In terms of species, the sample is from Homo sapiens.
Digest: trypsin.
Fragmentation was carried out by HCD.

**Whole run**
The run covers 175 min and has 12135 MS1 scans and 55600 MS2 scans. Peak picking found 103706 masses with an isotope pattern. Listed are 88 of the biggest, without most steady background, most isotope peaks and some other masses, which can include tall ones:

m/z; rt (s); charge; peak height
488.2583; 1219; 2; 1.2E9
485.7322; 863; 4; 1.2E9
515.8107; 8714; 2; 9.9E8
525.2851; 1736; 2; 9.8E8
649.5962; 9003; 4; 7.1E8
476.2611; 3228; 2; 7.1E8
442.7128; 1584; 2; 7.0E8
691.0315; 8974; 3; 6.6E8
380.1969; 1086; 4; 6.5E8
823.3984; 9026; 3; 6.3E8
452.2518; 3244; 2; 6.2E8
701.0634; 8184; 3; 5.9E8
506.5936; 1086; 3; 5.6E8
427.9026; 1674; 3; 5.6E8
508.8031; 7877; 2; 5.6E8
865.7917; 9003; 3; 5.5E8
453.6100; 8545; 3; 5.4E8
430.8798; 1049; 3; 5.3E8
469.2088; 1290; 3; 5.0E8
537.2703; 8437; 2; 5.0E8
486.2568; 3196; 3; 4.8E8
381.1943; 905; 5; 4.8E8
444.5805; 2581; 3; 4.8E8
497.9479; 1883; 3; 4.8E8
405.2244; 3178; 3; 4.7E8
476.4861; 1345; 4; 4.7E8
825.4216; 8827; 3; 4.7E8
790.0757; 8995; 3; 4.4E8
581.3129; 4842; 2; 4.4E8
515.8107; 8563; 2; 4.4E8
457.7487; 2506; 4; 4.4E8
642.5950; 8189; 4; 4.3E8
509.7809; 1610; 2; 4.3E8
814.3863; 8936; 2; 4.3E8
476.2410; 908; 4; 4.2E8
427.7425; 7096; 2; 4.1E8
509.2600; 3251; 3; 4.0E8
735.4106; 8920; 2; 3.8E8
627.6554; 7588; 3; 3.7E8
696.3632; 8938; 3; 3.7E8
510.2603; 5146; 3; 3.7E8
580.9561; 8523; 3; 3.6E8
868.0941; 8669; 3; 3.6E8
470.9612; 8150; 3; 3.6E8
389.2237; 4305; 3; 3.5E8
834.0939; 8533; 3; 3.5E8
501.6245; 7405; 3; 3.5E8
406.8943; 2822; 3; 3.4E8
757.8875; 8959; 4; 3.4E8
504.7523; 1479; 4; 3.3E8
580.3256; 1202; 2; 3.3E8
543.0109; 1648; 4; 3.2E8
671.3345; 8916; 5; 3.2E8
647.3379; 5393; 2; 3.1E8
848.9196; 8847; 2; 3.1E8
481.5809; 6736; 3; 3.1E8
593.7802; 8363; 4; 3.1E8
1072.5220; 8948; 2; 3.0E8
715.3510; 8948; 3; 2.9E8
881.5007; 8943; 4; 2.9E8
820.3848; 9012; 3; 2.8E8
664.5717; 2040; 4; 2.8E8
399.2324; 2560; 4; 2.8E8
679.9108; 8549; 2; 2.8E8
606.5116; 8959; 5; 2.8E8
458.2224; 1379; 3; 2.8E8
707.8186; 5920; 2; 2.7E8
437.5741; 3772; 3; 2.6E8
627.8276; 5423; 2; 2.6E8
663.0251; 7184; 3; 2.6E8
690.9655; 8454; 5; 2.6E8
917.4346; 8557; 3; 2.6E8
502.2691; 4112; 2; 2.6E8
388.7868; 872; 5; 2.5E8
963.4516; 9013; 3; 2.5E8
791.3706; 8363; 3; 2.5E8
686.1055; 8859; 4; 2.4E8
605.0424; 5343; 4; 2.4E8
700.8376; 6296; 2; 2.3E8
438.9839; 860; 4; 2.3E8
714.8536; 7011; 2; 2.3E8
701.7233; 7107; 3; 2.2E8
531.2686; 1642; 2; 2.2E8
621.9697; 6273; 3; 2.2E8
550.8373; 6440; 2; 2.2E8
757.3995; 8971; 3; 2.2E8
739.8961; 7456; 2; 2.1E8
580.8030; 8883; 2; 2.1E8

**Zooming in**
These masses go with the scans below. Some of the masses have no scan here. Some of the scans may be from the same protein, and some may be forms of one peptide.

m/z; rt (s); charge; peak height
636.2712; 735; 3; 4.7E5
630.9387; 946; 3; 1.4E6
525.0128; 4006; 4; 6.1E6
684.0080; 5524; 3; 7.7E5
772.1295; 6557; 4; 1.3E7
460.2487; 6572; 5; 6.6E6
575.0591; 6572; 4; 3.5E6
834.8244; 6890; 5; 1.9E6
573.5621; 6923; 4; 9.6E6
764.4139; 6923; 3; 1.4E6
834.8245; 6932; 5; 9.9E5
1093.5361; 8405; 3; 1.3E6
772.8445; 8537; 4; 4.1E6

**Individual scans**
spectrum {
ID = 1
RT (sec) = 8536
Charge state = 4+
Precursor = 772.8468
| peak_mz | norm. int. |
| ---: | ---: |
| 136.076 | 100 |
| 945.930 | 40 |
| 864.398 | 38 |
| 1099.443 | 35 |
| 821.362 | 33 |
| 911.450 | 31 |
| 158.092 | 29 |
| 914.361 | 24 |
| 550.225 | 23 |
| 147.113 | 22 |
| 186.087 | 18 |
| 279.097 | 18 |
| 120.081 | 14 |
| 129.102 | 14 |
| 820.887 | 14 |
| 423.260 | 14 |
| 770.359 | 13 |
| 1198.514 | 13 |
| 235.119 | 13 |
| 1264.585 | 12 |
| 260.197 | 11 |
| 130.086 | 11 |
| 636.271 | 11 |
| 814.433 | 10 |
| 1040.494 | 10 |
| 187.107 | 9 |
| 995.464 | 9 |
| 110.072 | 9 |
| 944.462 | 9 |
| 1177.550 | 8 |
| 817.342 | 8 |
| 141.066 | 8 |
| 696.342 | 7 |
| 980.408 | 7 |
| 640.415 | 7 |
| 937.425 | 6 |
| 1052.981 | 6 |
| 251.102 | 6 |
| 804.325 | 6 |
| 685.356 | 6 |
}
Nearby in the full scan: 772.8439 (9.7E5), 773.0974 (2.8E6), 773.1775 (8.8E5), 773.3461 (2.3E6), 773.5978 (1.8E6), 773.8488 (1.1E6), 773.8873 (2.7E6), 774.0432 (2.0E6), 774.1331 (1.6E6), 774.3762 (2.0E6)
Ranking:
1. NAPHSQGEYDVYSTFQSHEPEFDYLK [99%]
Ion assignments: 110.072 [imm H], 120.081 [imm F], 129.102 [y1-H2O], 130.086 [y1-NH3], 136.076 [imm Y], 147.113 [y1], 158.092 [a2], 186.087 [b2], 235.119 [int. PH], 251.102 [int. YS], 260.197 [y2], 279.097 [int. YD], 423.260 [y3], 550.225 [b10²⁺], 636.271 [int. PHSQGE], 685.356 [y5], 770.359 [y12²⁺], 804.325 [b8-NH3], 820.887 [y13²⁺], 864.398 [y14²⁺], 911.450 [y7], 937.425 [y15-NH3²⁺], 945.930 [y15²⁺], 995.464 [y16²⁺], 1040.494 [y8], 1052.981 [y17²⁺], 1099.443 [b10], 1177.550 [y9], 1198.514 [b11], 1264.585 [y10]

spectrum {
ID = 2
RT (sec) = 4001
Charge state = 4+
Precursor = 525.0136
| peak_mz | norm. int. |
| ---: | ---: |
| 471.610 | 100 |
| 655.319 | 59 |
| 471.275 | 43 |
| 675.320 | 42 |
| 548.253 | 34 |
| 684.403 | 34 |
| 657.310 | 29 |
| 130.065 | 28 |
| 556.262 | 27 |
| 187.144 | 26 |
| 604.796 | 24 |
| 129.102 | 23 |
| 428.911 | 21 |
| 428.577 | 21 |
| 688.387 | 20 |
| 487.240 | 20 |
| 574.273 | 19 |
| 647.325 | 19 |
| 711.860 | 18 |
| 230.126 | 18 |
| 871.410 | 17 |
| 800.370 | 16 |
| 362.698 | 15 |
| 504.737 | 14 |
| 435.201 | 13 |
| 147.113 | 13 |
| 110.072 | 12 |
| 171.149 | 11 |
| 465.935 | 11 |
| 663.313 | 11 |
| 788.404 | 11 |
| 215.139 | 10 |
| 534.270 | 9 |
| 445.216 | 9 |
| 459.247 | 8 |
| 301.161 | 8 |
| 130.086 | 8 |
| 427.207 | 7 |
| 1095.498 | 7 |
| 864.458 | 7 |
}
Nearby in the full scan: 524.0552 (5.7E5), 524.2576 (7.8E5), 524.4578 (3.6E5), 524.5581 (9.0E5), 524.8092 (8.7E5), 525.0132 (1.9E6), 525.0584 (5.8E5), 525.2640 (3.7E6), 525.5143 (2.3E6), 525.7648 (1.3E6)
Ranking:
1. RGSWSTLTLSHAHEVC[Carbamidomethyl]QK [99%]
Ion assignments: 110.072 [imm H], 129.102 [y1-H2O], 130.086 [y1-NH3], 147.113 [y1], 187.144 [int. TL-CO], 215.139 [int. TL], 301.161 [b3], 427.207 [y7-H2O²⁺], 435.201 [y3], 459.247 [a4], 487.240 [b4], 504.737 [y8²⁺], 534.270 [y4], 548.253 [y9²⁺], 556.262 [b5-H2O], 574.273 [b5], 604.796 [y10²⁺], 647.325 [a6], 655.319 [y11²⁺], 657.310 [b6-H2O], 663.313 [y5], 675.320 [b6], 711.860 [y12²⁺], 788.404 [b7], 800.370 [y6], 871.410 [y7], 1095.498 [y9]

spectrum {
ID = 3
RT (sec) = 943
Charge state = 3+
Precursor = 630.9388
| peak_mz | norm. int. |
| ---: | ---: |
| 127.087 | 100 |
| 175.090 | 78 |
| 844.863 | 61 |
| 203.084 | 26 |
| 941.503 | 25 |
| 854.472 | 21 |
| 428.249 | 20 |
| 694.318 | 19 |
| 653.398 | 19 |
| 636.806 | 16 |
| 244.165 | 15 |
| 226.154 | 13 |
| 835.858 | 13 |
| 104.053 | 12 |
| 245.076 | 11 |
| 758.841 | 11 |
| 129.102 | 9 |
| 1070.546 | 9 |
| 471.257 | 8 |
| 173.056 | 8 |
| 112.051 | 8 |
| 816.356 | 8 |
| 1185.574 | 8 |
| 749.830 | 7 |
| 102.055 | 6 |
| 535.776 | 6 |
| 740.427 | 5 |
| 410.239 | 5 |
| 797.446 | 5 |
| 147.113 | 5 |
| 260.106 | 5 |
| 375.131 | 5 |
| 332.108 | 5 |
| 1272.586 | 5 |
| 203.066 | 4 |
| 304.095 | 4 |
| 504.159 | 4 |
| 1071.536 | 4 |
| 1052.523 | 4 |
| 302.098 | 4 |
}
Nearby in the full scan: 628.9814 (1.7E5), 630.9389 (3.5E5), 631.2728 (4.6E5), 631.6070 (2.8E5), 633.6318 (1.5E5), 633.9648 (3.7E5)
Ranking:
1. AMGDEDSDESGGSPKPSPK [99%]
Ion assignments: 102.055 [imm E], 104.053 [imm M], 129.102 [y1-H2O], 147.113 [y1], 173.056 [int. GD], 175.090 [a2], 203.066 [int. DS], 203.084 [b2], 226.154 [y2-H2O], 244.165 [y2], 245.076 [int. DE], 260.106 [b3], 302.098 [int. GDE], 304.095 [int. MGD], 332.108 [int. EDS], 375.131 [b4], 410.239 [y4-H2O], 428.249 [y4], 471.257 [y10²⁺], 535.776 [y11²⁺], 636.806 [y13²⁺], 653.398 [y6], 694.318 [y14²⁺], 740.427 [y7], 749.830 [y15-H2O²⁺], 758.841 [y15²⁺], 797.446 [y8], 816.356 [y16²⁺], 835.858 [y17-H2O²⁺], 844.863 [y17²⁺], 854.472 [y9], 941.503 [y10], 1070.546 [y11], 1185.574 [y12]

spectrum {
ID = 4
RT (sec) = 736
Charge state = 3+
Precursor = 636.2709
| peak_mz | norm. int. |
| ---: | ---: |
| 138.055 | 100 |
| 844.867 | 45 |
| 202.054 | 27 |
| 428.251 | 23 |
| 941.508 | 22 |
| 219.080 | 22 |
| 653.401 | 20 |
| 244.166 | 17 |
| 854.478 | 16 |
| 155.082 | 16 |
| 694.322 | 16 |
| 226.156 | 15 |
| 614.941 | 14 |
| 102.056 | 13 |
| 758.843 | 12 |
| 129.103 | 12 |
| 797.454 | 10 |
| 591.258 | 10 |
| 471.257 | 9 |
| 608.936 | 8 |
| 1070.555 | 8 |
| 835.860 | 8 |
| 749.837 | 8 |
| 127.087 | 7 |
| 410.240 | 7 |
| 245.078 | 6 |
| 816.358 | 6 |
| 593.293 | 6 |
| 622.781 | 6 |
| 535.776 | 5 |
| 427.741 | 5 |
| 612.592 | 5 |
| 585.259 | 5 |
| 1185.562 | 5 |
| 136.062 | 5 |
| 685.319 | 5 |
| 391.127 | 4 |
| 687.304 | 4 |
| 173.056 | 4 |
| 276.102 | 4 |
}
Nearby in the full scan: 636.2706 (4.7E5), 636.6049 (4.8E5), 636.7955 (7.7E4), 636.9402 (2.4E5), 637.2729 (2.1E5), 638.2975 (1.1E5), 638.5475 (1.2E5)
Relative to scan 3, the neutral mass is about 16.00 Da heavier. Recurring here: scan 3's y10, y10²⁺, y11, y11²⁺, y14²⁺, y15²⁺, y16²⁺ and y17²⁺. Moved by the same mass: scan 3's b2 to 219.080, b3 to 276.102, b4 to 391.127.
Ranking:
1. AM[Oxidation]GDEDSDESGGSPKPSPK [99%]
Ion assignments: 102.056 [imm E], 129.103 [y1-H2O], 155.082 [b2-CH4SO], 173.056 [int. GD], 219.080 [b2], 226.156 [y2-H2O], 244.166 [y2], 245.078 [int. DE], 276.102 [b3], 391.127 [b4], 410.240 [y4-H2O], 427.741 [y9²⁺], 428.251 [y4], 471.257 [y10²⁺], 535.776 [y11²⁺], 593.293 [y12²⁺], 612.592 [y18³⁺], 614.941 [parent-CH4SO³⁺], 653.401 [y6], 685.319 [y14-H2O²⁺], 694.322 [y14²⁺], 749.837 [y15-H2O²⁺], 758.843 [y15²⁺], 797.454 [y8], 816.358 [y16²⁺], 835.860 [y17-H2O²⁺], 844.867 [y17²⁺], 854.478 [y9], 941.508 [y10], 1070.555 [y11]

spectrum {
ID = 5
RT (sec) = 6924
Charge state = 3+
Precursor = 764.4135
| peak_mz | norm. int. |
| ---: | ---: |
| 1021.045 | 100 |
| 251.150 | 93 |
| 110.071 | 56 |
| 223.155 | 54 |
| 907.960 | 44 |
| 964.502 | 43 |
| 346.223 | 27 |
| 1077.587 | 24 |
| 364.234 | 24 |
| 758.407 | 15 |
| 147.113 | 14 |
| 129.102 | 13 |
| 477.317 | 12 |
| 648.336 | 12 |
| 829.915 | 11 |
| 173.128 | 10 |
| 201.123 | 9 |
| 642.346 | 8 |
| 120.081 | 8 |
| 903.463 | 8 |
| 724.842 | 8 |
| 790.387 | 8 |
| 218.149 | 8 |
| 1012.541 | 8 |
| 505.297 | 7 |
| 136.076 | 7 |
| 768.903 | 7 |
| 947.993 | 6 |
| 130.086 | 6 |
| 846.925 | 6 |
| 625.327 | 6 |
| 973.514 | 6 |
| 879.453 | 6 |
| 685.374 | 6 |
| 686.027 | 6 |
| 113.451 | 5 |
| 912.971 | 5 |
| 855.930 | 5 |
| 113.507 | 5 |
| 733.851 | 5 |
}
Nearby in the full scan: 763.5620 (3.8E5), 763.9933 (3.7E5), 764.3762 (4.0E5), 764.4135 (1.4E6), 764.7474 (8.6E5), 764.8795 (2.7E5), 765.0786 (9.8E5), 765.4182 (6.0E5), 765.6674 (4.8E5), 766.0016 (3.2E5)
Ranking:
1. HLLIGVSSDRGLC[Carbamidomethyl]GAIHSSIAK [99%]
Ion assignments: 110.071 [imm H], 129.102 [y1-H2O], 130.086 [y1-NH3], 147.113 [y1], 201.123 [y2-NH3], 218.149 [y2], 223.155 [a2], 251.150 [b2], 346.223 [b3-H2O], 364.234 [b3], 477.317 [b4], 505.297 [y5], 625.327 [y6-NH3], 685.374 [y13²⁺], 758.407 [parent-H2O³⁺], 768.903 [b15²⁺], 829.915 [y16²⁺], 879.453 [y17²⁺], 907.960 [y18²⁺], 964.502 [y19²⁺], 1012.541 [y20-NH3²⁺], 1021.045 [y20²⁺], 1077.587 [y21²⁺]

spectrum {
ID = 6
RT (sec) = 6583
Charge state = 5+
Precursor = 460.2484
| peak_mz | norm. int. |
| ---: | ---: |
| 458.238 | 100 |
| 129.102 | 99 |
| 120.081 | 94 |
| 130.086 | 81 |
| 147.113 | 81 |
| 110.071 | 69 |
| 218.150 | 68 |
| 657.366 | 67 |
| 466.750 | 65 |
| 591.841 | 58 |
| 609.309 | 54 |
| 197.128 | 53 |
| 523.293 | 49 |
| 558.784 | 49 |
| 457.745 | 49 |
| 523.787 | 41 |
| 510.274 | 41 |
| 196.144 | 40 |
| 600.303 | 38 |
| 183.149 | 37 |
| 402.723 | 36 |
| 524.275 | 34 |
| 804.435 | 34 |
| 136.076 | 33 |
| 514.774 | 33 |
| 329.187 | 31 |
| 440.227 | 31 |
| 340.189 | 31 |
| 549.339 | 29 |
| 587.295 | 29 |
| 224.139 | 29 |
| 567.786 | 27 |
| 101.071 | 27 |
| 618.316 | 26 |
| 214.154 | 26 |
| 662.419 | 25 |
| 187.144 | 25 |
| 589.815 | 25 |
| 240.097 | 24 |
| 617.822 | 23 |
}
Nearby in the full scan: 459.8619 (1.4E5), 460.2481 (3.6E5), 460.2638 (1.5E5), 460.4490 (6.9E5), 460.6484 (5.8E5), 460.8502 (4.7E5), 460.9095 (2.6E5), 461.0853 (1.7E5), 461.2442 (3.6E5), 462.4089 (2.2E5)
Ranking:
1. QLPIHRDGFSTLQFPRGEAK [90%]
Ion assignments: 101.071 [a1], 110.071 [imm H], 120.081 [imm F], 129.102 [y1-H2O], 130.086 [y1-NH3], 147.113 [y1], 214.154 [a2], 218.150 [y2], 224.139 [b2-H2O], 329.187 [y6²⁺], 402.723 [y7²⁺], 440.227 [int. PRGE], 457.745 [y8-H2O²⁺], 458.238 [y8-NH3²⁺], 466.750 [y8²⁺], 514.774 [y9-NH3²⁺], 523.293 [y9²⁺], 524.275 [b9-NH3²⁺], 567.786 [b10-NH3²⁺], 617.822 [b11-H2O²⁺], 618.316 [b11-NH3²⁺], 657.366 [y6], 804.435 [y7]

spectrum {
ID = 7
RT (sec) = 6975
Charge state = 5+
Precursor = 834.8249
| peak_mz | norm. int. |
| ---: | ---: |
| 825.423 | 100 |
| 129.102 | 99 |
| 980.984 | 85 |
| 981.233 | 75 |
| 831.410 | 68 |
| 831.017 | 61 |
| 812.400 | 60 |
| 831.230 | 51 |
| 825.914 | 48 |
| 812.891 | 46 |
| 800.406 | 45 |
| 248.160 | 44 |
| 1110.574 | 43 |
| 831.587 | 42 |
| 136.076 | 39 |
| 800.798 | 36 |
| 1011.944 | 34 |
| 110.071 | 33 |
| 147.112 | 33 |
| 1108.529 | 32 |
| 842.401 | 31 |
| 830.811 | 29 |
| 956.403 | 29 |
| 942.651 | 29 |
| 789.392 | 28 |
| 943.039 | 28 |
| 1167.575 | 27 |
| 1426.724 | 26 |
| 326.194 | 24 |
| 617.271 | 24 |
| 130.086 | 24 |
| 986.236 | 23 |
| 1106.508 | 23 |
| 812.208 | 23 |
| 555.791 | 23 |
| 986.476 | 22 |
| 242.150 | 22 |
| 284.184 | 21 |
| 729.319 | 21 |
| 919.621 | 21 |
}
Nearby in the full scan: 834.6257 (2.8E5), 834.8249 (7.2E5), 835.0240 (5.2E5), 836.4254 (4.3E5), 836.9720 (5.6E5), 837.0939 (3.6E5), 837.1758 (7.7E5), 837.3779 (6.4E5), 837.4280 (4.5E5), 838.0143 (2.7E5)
Ranking:
1. KTPPPVPPRTTSKPFISVTVQSSTESAQDTYLDSQDHK [60%]
2. something unlisted [40%]
Ion assignments: 110.071 [imm H], 129.102 [y1-H2O], 130.086 [y1-NH3], 136.076 [imm Y], 147.112 [y1], 729.319 [y6], 831.230 [parent-H2O⁵⁺], 831.410 [parent-NH3⁵⁺], 842.401 [y7], 956.403 [y17²⁺], 1011.944 [y18-NH3²⁺], 1106.508 [y9]

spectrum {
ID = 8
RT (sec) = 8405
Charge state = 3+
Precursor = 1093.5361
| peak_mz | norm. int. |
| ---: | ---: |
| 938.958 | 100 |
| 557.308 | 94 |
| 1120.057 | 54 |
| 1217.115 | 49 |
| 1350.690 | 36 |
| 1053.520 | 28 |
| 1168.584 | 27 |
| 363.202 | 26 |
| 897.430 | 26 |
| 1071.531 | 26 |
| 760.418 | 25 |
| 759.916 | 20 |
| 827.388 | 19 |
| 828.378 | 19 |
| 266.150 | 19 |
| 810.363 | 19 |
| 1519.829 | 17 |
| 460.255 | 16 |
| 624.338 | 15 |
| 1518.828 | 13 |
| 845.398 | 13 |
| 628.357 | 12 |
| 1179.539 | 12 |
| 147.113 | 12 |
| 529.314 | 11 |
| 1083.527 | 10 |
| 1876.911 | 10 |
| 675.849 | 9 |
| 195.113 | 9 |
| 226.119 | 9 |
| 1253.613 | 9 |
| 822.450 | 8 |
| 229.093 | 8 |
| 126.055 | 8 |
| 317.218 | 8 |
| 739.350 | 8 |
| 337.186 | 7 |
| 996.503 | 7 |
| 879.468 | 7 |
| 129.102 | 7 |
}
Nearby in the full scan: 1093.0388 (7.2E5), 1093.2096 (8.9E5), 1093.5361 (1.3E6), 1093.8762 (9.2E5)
Ranking:
1. NNTTELTAPPPPPAPPATC[Carbamidomethyl]PSLGVGTDTNYVK selected as M+1 [90%]
Ion assignments: 129.102 [y1-H2O], 147.113 [y1], 195.113 [int. PP], 229.093 [b2], 266.150 [int. APP], 337.186 [int. APPA], 363.202 [int. APPP], 460.255 [int. PPPPA], 557.308 [int. PPPPPA], 624.338 [y5], 675.849 [y13²⁺], 827.388 [b8-H2O], 828.378 [b8-NH3], 845.398 [b8], 897.430 [y8], 938.958 [y18²⁺], 996.503 [y9], 1053.520 [y10], 1071.531 [y21²⁺], 1120.057 [y22²⁺], 1168.584 [y23²⁺], 1217.115 [y24²⁺], 1350.690 [y13], 1876.911 [y18]

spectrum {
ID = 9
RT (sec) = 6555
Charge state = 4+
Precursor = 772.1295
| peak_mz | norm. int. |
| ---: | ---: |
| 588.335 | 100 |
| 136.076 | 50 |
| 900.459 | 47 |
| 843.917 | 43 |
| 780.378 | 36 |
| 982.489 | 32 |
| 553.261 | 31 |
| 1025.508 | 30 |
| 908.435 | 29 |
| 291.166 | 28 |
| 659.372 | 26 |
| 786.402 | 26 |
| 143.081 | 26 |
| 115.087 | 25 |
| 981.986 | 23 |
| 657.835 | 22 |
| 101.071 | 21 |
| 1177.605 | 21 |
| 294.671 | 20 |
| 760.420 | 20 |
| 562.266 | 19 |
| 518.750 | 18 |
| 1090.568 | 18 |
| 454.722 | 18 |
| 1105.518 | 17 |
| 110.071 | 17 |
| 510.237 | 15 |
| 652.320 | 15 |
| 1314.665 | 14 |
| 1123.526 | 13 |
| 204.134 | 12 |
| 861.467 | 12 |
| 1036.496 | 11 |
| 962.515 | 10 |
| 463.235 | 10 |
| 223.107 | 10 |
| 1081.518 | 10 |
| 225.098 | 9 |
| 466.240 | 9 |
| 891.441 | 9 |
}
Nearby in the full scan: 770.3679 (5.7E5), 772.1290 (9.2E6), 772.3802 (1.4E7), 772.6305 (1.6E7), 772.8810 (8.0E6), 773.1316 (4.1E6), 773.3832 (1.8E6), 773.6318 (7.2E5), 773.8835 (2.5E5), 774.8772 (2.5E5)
Ranking:
1. AAVSHWQQQSYLDSGIHSGATTTAPSLSGK [99%]
Ion assignments: 101.071 [imm Q], 110.071 [imm H], 115.087 [a2], 136.076 [imm Y], 143.081 [b2], 204.134 [y2], 225.098 [int. SH], 291.166 [y3], 294.671 [y6²⁺], 454.722 [b8²⁺], 466.240 [b5], 510.237 [b9-NH3²⁺], 518.750 [b9²⁺], 553.261 [b10-H2O²⁺], 562.266 [b10²⁺], 588.335 [y6], 652.320 [b6], 657.835 [y14²⁺], 659.372 [y7], 760.420 [y8], 780.378 [b7], 786.402 [y17²⁺], 843.917 [y18²⁺], 861.467 [y9], 900.459 [y19²⁺], 908.435 [b8], 962.515 [y10], 981.986 [y20²⁺], 982.489 [y20²⁺+i], 1025.508 [y21²⁺], 1036.496 [b9], 1090.568 [y12], 1105.518 [b10-H2O], 1123.526 [b10], 1177.605 [y13], 1314.665 [y14]

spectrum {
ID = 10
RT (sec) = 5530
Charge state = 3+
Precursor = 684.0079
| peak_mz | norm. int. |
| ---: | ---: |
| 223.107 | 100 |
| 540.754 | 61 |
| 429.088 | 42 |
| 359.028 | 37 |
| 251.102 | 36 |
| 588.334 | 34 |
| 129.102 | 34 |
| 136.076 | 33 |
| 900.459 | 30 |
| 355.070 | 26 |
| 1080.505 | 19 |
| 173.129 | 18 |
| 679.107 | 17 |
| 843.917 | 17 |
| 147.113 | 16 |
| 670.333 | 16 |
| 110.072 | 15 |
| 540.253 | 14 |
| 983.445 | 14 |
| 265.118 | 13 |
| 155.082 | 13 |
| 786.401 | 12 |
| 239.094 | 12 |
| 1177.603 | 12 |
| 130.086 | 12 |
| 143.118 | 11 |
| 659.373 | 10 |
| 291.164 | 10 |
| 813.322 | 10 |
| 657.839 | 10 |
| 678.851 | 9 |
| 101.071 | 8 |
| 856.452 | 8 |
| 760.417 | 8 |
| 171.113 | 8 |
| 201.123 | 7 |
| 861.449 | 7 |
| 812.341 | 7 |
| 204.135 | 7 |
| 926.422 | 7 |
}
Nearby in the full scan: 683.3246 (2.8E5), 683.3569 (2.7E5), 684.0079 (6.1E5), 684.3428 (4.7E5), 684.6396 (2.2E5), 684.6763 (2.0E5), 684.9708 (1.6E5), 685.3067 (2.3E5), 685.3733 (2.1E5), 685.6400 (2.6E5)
Compared with scan 9, the neutral mass is about 1035.49 Da lighter. Shared peaks include that scan's y6, y7, y8, y13, y14²⁺, y17²⁺, y18²⁺ and y19²⁺.
Ranking:
1. SYLDSGIHSGATTTAPSLSGK [99%]
Ion assignments: 110.072 [imm H], 129.102 [y1-H2O], 130.086 [y1-NH3], 136.076 [imm Y], 143.118 [int. GI-CO], 147.113 [y1], 171.113 [int. GI], 173.129 [int. SL-CO], 201.123 [int. SL], 204.135 [y2], 223.107 [a2], 251.102 [b2], 291.164 [y3], 588.334 [y6], 657.839 [y14²⁺], 659.373 [y7], 760.417 [y8], 786.401 [y17²⁺], 843.917 [y18²⁺], 900.459 [y19²⁺], 1177.603 [y13]

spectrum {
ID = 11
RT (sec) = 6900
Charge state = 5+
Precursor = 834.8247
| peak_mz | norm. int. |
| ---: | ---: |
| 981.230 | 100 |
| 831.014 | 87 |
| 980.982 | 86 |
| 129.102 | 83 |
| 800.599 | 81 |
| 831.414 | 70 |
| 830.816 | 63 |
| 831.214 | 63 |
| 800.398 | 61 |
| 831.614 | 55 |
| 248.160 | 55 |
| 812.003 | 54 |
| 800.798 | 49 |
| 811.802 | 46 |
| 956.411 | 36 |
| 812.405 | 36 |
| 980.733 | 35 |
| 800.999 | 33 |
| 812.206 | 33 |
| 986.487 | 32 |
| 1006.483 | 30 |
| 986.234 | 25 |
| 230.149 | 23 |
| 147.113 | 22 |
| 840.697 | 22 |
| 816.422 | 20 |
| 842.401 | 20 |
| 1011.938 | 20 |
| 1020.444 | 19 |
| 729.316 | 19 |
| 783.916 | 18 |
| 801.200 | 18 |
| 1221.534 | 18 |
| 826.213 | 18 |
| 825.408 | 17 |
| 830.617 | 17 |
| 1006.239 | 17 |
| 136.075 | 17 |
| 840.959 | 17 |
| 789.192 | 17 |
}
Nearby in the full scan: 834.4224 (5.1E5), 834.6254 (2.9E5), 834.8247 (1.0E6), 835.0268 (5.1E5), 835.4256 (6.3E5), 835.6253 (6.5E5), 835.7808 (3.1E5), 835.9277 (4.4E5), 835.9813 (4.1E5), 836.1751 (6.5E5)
Ranking:
1. KTPPPVPPRTTSKPFISVTVQSSTESAQDTYLDSQDHK [60%]
2. something unlisted [40%]
Ion assignments: 129.102 [y1-H2O], 136.075 [imm Y], 147.113 [y1], 230.149 [b2], 729.316 [y6], 831.214 [parent-H2O⁵⁺], 831.414 [parent-NH3⁵⁺], 831.614 [parent-NH3⁵⁺+i], 842.401 [y7], 956.411 [y17²⁺], 1011.938 [y18-NH3²⁺], 1020.444 [y18²⁺], 1221.534 [y10]

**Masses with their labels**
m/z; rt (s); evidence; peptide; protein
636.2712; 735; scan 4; AM[Oxidation]GDEDSDESGGSPKPSPK; DLGAP4
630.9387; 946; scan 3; AMGDEDSDESGGSPKPSPK; DLGAP4
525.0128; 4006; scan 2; RGSWSTLTLSHAHEVC[Carbamidomethyl]QK; DLGAP4
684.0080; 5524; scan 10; SYLDSGIHSGATTTAPSLSGK; CTNNB1
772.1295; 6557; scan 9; AAVSHWQQQSYLDSGIHSGATTTAPSLSGK; CTNNB1
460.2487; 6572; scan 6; QLPIHRDGFSTLQFPRGEAK; DLGAP4
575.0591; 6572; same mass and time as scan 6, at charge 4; QLPIHRDGFSTLQFPRGEAK; DLGAP4
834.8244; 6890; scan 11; KTPPPVPPRTTSKPFISVTVQSSTESAQDTYLDSQDHK (uncertain); DLGAP4, if the peptide is right
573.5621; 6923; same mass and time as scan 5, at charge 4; HLLIGVSSDRGLC[Carbamidomethyl]GAIHSSIAK; ATP5F1C
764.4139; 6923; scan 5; HLLIGVSSDRGLC[Carbamidomethyl]GAIHSSIAK; ATP5F1C
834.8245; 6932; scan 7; KTPPPVPPRTTSKPFISVTVQSSTESAQDTYLDSQDHK (uncertain); DLGAP4, if the peptide is right
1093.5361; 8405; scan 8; NNTTELTAPPPPPAPPATC[Carbamidomethyl]PSLGVGTDTNYVK selected as M+1; DLGAP4
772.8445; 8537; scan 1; NAPHSQGEYDVYSTFQSHEPEFDYLK; PPP2R2C

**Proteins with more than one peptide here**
- Scans 2, 3, 4, 6 and 8: 4 peptides of Disks large-associated protein 4 (DLGAP4, Q9Y2H0). These scans cover residues 111-130, 259-308 and 372-390 of its 992 residues. Scans 7 and 11 may belong here too.
- Scans 9 and 10: 2 peptides of Catenin beta-1 (CTNNB1, P35222). These scans cover residues 20-49 of its 781 residues.